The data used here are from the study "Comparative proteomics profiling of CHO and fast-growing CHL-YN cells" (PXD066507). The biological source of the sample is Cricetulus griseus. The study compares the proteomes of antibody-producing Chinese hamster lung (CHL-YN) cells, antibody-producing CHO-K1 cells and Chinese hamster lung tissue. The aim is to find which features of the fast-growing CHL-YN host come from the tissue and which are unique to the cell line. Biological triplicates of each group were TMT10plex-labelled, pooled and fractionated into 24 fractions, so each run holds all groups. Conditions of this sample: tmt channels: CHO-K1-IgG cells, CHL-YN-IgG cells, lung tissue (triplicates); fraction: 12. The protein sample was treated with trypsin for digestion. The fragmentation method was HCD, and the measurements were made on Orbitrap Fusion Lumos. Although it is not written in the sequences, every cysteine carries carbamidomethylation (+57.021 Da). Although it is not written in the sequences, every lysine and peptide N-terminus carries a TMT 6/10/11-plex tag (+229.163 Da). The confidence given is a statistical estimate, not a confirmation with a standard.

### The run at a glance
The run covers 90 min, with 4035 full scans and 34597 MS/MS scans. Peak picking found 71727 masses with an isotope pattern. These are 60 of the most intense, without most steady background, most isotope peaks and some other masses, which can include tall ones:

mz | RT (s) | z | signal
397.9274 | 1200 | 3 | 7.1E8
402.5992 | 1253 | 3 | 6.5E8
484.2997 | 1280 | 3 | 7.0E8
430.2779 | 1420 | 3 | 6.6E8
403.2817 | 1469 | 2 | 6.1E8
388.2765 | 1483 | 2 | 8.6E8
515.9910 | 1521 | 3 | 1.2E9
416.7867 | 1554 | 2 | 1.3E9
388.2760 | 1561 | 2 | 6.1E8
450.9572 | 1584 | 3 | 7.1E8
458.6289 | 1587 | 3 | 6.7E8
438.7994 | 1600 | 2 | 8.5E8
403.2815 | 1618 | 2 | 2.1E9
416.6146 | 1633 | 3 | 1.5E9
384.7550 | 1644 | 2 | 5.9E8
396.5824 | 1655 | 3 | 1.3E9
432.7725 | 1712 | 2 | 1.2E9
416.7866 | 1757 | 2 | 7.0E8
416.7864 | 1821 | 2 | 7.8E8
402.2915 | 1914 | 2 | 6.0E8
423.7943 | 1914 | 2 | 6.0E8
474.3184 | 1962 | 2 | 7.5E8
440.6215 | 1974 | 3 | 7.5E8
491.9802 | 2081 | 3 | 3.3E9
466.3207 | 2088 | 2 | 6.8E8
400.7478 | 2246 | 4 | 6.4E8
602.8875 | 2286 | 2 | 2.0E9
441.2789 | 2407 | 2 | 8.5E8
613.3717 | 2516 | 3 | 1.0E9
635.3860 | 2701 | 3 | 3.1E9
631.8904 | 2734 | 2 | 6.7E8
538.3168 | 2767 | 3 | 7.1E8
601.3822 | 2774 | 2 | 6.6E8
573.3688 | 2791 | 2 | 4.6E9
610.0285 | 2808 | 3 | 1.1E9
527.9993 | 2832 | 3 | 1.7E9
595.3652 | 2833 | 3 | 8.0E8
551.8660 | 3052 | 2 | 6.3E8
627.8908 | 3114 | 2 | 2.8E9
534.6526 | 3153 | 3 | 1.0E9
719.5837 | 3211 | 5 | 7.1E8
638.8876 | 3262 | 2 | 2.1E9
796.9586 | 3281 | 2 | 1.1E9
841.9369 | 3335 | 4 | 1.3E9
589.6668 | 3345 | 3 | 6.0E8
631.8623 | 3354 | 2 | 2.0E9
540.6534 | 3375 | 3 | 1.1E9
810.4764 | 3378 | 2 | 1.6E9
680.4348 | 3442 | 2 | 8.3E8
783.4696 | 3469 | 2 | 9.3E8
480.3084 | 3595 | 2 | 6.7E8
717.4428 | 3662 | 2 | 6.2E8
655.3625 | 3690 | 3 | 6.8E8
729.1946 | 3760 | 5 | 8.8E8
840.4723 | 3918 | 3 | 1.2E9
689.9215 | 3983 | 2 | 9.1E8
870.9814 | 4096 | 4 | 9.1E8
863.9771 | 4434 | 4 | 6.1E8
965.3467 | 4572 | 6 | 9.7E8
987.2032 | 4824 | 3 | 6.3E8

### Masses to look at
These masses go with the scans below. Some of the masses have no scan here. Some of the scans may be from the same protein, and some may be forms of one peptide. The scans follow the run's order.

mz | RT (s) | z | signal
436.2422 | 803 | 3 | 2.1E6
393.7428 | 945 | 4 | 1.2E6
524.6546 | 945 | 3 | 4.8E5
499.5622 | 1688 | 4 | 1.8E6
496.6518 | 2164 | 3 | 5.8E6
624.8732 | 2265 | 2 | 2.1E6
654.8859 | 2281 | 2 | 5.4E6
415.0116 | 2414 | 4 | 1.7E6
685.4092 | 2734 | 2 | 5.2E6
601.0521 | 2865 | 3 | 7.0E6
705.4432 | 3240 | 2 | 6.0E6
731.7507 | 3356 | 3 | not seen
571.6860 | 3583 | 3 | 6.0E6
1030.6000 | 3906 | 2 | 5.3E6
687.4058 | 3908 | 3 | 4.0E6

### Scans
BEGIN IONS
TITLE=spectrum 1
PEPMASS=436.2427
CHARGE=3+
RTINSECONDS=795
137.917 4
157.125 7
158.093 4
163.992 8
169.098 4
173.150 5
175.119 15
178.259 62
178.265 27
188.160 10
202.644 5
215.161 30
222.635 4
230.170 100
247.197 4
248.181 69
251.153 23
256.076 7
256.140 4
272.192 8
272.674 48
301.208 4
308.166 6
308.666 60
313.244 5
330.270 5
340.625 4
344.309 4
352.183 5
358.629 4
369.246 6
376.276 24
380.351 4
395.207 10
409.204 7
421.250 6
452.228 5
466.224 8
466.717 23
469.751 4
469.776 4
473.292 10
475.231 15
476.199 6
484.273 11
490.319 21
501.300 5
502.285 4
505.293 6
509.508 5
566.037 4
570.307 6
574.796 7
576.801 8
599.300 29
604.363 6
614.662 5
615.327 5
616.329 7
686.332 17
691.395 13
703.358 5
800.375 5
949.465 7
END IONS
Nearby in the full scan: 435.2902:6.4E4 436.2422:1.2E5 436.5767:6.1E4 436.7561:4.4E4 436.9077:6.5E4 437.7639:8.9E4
Assigned peaks: 376.276: y1 | 490.319: y2 | 604.363: y3 | 691.395: y4 | 501.300: b2 | 251.153: b2++ | 616.329: b3 | 308.666: b3++ | 703.358: b4 | 352.183: b4++ | 409.204: b5++ | 466.224: b6++ | 473.292: y2-NH3 | 452.228: y6-H2O++ | 484.273: b2-NH3 | 599.300: b3-NH3 | 686.332: b4-NH3 | 800.375: b5-NH3 | 230.170: whole tag
Hits:
#1 RDDSNNK (prob. 99%)
Protein: Zinc finger protein 638 isoform X7 (Znf638, A0A9J7H4C5)

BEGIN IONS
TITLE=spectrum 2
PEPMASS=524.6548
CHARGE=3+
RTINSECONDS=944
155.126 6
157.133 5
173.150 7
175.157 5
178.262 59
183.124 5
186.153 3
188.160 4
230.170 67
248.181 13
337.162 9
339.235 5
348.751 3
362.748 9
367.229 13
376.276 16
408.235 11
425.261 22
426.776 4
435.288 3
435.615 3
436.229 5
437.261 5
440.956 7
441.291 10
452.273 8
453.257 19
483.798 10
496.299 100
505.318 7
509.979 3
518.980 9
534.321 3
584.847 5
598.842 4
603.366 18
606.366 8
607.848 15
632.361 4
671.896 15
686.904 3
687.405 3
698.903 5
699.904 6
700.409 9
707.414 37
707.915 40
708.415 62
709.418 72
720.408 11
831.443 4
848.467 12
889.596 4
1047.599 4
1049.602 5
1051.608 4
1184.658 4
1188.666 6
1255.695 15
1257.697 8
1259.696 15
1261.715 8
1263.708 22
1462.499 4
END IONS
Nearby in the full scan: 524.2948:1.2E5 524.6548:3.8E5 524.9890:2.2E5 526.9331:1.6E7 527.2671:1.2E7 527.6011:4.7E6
Assigned peaks: 376.276: y1 | 505.318: y2 | 606.366: y3 | 720.408: y4 | 848.467: y5 | 603.366: y6++ | 367.229: b1 | 362.748: b2++ | 426.776: b3++ | 483.798: b4++ | 534.321: b5++ | 598.842: b6++ | 831.443: y5-NH3 | 339.235: a1 | 518.980: precursor-NH3+++ | 230.170: whole tag
Hits:
#1 HKQNTEK (prob. 99%)
Protein: Zinc finger protein 638 isoform X7 (Znf638, A0A9J7H4C5)

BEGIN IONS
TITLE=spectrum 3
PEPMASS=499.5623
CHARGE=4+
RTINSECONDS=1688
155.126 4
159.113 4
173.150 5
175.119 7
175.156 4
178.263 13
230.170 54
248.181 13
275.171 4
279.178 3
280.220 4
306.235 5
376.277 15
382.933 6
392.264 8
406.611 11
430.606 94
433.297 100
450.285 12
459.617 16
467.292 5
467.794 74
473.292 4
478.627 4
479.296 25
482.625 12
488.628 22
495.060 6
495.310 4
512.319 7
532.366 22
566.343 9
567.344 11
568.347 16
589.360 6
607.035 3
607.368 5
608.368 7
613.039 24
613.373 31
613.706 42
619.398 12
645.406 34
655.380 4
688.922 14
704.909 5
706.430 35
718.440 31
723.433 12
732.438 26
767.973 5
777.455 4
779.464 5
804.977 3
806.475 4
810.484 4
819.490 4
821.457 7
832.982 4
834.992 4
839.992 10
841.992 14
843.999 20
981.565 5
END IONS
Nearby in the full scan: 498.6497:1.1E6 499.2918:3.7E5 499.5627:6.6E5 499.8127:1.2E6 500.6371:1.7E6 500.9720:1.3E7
Assigned peaks: 376.277: y1 | 433.297: y2 | 532.366: y3 | 619.398: y4 | 706.430: y5 | 821.457: y6 | 704.909: y9++ | 392.264: b4+++ | 645.406: b5++ | 430.606: b5+++ | 688.922: b6++ | 459.617: b6+++ | 732.438: b7++ | 488.628: b7+++ | 810.484: b9++ | 723.433: b7-H2O++ | 495.060: precursor-H2O++++ | 495.310: precursor-NH3++++ | 230.170: whole tag
Hits:
#1 KKTEDSSVGK (prob. 99%)
Protein: Zinc finger protein 638 isoform X7 (Znf638, A0A9J7H4C5)

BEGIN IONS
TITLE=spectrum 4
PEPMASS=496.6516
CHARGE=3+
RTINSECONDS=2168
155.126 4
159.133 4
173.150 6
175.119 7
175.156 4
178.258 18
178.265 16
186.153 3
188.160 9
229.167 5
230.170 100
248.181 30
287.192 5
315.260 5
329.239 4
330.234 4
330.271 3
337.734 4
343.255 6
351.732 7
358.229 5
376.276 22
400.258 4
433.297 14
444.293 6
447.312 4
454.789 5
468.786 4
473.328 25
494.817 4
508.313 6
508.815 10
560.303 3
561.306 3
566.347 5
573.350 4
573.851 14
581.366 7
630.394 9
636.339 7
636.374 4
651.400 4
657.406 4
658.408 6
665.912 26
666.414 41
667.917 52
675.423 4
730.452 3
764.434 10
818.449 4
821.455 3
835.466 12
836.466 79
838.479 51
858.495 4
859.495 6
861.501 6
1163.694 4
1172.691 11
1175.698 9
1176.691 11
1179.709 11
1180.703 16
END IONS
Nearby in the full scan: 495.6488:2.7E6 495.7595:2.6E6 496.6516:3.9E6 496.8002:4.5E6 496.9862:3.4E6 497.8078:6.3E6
Assigned peaks: nothing assigned
Hits: no reliable match

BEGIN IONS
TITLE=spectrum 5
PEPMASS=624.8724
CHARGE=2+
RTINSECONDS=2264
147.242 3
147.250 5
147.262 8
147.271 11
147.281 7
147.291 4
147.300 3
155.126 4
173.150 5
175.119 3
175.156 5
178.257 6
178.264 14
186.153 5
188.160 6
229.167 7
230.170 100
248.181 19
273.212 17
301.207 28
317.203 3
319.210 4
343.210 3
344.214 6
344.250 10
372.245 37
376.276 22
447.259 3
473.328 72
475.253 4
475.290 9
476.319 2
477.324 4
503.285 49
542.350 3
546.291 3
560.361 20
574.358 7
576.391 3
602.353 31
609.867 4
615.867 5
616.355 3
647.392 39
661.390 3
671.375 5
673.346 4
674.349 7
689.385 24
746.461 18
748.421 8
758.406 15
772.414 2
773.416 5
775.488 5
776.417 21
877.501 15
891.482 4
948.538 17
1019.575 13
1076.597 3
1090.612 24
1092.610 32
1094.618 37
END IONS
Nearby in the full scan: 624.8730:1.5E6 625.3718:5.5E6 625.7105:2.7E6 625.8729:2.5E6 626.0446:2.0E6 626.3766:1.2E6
Assigned peaks: 376.276: y1 | 473.328: y2 | 560.361: y3 | 647.392: y4 | 746.461: y5 | 877.501: y6 | 948.538: y7 | 301.207: b1 | 372.245: b2 | 503.285: b3 | 602.353: b4 | 689.385: b5 | 776.417: b6 | 542.350: y3-H2O | 671.375: b5-H2O | 758.406: b6-H2O | 273.212: a1 | 344.250: a2 | 475.290: a3 | 574.358: a4 | 661.390: a5 | 748.421: a6 | 615.867: precursor-H2O++ | 616.355: precursor-NH3++ | 230.170: whole tag
Hits:
#1 AAMVSSPK (prob. 99%)
Protein: Zinc finger protein 638 isoform X7 (Znf638, A0A9J7H4C5)

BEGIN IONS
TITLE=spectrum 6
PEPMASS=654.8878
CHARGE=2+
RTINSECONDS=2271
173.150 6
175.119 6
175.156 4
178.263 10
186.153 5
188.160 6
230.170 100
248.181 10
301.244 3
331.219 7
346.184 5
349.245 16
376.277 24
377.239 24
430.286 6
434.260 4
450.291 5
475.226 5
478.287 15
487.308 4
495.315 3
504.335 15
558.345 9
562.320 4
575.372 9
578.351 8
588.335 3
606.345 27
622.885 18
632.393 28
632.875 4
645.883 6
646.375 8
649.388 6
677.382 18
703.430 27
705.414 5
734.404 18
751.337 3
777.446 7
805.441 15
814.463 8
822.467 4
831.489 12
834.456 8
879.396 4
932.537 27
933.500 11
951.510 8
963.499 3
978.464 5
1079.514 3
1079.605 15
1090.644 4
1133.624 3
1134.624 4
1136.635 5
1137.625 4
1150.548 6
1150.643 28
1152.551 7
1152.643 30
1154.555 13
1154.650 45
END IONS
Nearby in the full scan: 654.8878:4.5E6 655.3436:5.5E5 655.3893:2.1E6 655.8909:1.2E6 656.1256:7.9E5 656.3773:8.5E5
Assigned peaks: 376.277: y1 | 504.335: y2 | 575.372: y3 | 632.393: y4 | 703.430: y5 | 831.489: y6 | 932.537: y7 | 377.239: b1 | 478.287: b2 | 606.345: b3 | 677.382: b4 | 734.404: b5 | 805.441: b6 | 933.500: b7 | 487.308: y2-NH3 | 558.345: y3-NH3 | 814.463: y6-NH3 | 588.335: b3-H2O | 349.245: a1 | 450.291: a2 | 578.351: a3 | 649.388: a4 | 777.446: a6 | 645.883: precursor-H2O++ | 646.375: precursor-NH3++ | 230.170: whole tag
Hits:
#1 FTQAGAQK (prob. 99%)
Protein: Zinc finger protein 638 isoform X7 (Znf638, A0A9J7H4C5)

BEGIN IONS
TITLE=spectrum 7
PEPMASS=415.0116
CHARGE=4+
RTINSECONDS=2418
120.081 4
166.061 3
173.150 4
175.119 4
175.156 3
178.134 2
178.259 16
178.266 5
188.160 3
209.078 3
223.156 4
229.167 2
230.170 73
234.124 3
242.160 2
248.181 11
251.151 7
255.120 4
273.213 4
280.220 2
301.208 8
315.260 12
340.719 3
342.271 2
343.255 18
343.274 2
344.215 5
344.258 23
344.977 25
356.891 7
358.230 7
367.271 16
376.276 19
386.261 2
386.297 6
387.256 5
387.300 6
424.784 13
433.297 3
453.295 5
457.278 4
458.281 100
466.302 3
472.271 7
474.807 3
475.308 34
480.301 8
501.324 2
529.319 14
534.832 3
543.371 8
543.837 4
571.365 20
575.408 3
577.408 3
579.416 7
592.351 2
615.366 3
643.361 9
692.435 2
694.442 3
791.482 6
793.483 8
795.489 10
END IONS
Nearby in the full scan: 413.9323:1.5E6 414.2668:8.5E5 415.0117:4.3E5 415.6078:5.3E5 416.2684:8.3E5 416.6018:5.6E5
Assigned peaks: 376.276: y1 | 367.271: y2++ | 424.784: y3++ | 475.308: y4++ | 543.837: y5++ | 343.255: b1 | 458.281: b2 | 571.365: b3 | 466.302: y4-H2O++ | 534.832: y5-H2O++ | 315.260: a1 | 543.371: a3 | 223.156: internal LH-CO | 251.151: internal LH | 230.170: whole tag
Hits:
#1 IDLHTDKK (prob. 99%)
Protein: Zinc finger protein 638 isoform X7 (Znf638, A0A9J7H4C5)

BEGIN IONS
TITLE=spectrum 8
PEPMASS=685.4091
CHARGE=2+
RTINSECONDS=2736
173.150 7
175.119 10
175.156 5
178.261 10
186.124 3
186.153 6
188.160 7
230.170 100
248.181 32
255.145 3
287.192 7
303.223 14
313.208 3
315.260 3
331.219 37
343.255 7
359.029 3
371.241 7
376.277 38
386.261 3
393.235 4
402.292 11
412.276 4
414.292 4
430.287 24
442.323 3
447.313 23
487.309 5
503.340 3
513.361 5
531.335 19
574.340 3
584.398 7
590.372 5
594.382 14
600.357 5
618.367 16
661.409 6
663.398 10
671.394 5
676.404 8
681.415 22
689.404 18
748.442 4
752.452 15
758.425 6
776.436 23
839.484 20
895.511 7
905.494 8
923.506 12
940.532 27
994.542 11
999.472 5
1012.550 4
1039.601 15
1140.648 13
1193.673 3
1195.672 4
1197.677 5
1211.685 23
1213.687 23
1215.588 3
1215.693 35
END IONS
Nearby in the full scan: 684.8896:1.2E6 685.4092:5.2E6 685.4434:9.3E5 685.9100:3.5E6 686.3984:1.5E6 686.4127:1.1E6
Assigned peaks: 376.277: y1 | 447.313: y2 | 594.382: y3 | 681.415: y4 | 752.452: y5 | 839.484: y6 | 940.532: y7 | 1039.601: y8 | 331.219: b1 | 430.287: b2 | 531.335: b3 | 618.367: b4 | 689.404: b5 | 776.436: b6 | 923.506: b7 | 994.542: b8 | 663.398: y4-H2O | 412.276: b2-H2O | 600.357: b4-H2O | 671.394: b5-H2O | 758.425: b6-H2O | 905.494: b7-H2O | 303.223: a1 | 402.292: a2 | 503.340: a3 | 590.372: a4 | 661.409: a5 | 748.442: a6 | 895.511: a7 | 676.404: precursor-H2O++ | 230.170: whole tag
Hits:
#1 TVTSASFAK (prob. 99%)
Protein: Zinc finger protein 638 isoform X7 (Znf638, A0A9J7H4C5)

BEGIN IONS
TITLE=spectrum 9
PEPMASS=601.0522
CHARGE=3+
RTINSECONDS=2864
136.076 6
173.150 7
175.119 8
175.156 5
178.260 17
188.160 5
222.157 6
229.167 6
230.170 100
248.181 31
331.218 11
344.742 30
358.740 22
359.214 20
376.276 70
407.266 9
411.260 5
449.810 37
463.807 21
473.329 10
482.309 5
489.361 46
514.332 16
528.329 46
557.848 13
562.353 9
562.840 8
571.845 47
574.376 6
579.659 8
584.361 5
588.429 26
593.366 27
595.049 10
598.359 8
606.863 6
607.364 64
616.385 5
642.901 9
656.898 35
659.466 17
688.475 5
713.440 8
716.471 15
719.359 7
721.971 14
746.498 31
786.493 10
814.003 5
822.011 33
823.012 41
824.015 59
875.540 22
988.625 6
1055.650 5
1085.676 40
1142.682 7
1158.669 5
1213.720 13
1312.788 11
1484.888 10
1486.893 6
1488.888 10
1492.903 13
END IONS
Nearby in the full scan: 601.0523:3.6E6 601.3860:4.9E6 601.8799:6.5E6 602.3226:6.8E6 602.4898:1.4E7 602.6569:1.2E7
Assigned peaks: 376.276: y1 | 489.361: y2 | 588.429: y3 | 659.466: y4 | 746.498: y5 | 875.540: y6 | 988.625: y7 | 1085.676: y8 | 721.971: y9++ | 359.214: b1 | 716.471: b2 | 358.740: b2++ | 407.266: b3++ | 463.807: b4++ | 1055.650: b5 | 528.329: b5++ | 1142.682: b6 | 571.845: b6++ | 1213.720: b7 | 607.364: b7++ | 1312.788: b8 | 656.898: b8++ | 713.440: b9++ | 562.840: b6-H2O++ | 598.359: b7-H2O++ | 331.218: a1 | 688.475: a2 | 595.049: precursor-H2O+++ | 230.170: whole tag
Hits:
#1 EKPIESAVIK (prob. 99%)
Protein: Zinc finger protein 638 isoform X7 (Znf638, A0A9J7H4C5)

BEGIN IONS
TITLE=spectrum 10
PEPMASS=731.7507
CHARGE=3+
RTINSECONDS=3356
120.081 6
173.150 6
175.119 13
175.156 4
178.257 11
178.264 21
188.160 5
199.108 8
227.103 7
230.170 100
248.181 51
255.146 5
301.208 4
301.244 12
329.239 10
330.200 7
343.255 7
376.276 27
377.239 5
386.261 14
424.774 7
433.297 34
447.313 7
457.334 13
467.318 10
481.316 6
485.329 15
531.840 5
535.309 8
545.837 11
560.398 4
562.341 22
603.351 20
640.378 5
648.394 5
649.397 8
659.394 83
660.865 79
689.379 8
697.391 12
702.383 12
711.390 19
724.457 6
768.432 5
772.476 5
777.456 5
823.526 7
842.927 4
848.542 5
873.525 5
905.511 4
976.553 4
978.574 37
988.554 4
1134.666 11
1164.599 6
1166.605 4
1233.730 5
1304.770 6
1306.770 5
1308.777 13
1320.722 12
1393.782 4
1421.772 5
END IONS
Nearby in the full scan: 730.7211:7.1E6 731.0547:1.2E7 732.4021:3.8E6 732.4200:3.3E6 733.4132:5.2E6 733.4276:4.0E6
Assigned peaks: 376.276: y1 | 433.297: y2 | 562.341: y3 | 659.394: y4 | 330.200: y4++ | 772.476: y5 | 873.525: y6 | 988.554: y7 | 377.239: b1 | 848.542: b3 | 424.774: b3++ | 481.316: b4++ | 545.837: b5++ | 603.351: b6++ | 1320.722: b7 | 660.865: b7++ | 1421.772: b8 | 711.390: b8++ | 702.383: b8-H2O++ | 1393.782: a8 | 199.108: internal PE-CO | 227.103: internal PE | 120.081: Imm-F | 230.170: whole tag
Hits:
#1 FKNLEDDTLPEGK (prob. 99%)
Protein: Zinc finger protein 638 isoform X7 (Znf638, A0A9J7H4C5)

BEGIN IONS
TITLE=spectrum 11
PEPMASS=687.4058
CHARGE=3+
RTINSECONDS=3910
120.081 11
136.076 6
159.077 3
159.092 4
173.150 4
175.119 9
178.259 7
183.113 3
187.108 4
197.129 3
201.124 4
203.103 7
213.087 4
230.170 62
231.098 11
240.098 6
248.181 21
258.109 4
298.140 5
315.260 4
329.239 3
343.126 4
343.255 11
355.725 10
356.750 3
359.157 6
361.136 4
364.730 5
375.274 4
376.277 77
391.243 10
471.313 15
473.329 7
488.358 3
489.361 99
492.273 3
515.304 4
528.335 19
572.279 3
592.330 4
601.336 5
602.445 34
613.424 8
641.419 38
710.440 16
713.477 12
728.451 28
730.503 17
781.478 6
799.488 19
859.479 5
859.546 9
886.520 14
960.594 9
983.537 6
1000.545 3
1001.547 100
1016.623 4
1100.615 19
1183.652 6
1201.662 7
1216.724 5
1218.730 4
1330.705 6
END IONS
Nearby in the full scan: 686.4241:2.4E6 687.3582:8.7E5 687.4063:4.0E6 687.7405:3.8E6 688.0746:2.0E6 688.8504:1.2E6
Assigned peaks: 376.277: y1 | 489.361: y2 | 602.445: y3 | 730.503: y4 | 859.546: y5 | 960.594: y6 | 859.479: y14++ | 343.255: b1 | 471.313: b2 | 528.335: b3 | 641.419: b4 | 728.451: b5 | 799.488: b6 | 886.520: b7 | 1001.547: b8 | 1100.615: b9 | 1201.662: b10 | 1330.705: b11 | 713.477: y4-NH3 | 710.440: b5-H2O | 781.478: b6-H2O | 983.537: b8-H2O | 1183.652: b10-H2O | 315.260: a1 | 613.424: a4 | 159.077: internal SA | 183.113: internal LS-H2O | 201.124: internal LS | 203.103: internal TE-CO | 213.087: internal TE-H2O | 231.098: internal TE | 240.098: internal EQ-H2O | 258.109: internal EQ | 359.157: internal TEQ | 361.136: internal SASD | 230.170: whole tag
Hits:
#1 LQGLSASDVTEQIIK (prob. 99%)
Protein: Methyl-CpG binding domain protein 2 (A0A8C2ML65)

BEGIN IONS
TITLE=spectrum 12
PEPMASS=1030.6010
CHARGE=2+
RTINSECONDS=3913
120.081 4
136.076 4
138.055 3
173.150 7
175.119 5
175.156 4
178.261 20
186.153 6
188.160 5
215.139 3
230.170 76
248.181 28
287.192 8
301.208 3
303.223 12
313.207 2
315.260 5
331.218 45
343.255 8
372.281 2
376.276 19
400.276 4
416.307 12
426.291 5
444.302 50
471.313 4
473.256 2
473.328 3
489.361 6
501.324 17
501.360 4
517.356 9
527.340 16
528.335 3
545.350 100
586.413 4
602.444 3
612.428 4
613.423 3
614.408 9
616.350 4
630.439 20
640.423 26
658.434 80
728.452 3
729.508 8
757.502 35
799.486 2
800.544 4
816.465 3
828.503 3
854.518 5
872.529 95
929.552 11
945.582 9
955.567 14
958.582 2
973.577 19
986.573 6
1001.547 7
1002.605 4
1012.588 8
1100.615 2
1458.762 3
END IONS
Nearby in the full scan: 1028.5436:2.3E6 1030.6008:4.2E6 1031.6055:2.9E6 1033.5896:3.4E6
The same neutral mass as scan 11, at another charge and at about the same time. Shared peaks include that scan's b3, b5, b6, b8, b9, y1, y2 and y3.
Assigned peaks: 376.276: y1 | 489.361: y2 | 602.444: y3 | 343.255: b1 | 471.313: b2 | 528.335: b3 | 728.452: b5 | 799.486: b6 | 1001.547: b8 | 1100.615: b9 | 1458.762: b12 | 315.260: a1 | 230.170: whole tag
Hits:
#1 LQGLSASDVTEQIIK (prob. 90%)
Protein: Methyl-CpG binding domain protein 2 (A0A8C2ML65)

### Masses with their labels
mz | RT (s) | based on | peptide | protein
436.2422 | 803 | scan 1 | RDDSNNK | Znf638
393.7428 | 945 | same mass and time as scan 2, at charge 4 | HKQNTEK | Znf638
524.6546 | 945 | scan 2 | HKQNTEK | Znf638
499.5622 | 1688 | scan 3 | KKTEDSSVGK | Znf638
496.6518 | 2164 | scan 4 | unknown | -
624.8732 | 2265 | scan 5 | AAMVSSPK | Znf638
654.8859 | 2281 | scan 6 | FTQAGAQK | Znf638
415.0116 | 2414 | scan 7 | IDLHTDKK | Znf638
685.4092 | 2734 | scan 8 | TVTSASFAK | Znf638
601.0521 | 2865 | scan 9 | EKPIESAVIK | Znf638
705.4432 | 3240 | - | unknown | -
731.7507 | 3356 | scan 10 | FKNLEDDTLPEGK | Znf638
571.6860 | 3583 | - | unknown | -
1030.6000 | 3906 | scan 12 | LQGLSASDVTEQIIK | Methyl-CpG binding domain protein 2 (A0A8C2ML65)
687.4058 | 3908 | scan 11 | LQGLSASDVTEQIIK | Methyl-CpG binding domain protein 2 (A0A8C2ML65)

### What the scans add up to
- Scans 1, 2, 3, 5, 6, 7, 8, 9 and 10: 9 peptides of Zinc finger protein 638 isoform X7 (Znf638, A0A9J7H4C5). These scans cover residues 394-401, 639-651, 786-794, 1339-1348, 1384-1391, 1488-1494, 1776-1783, 1876-1885 and 1928-1934 of its 1954 residues.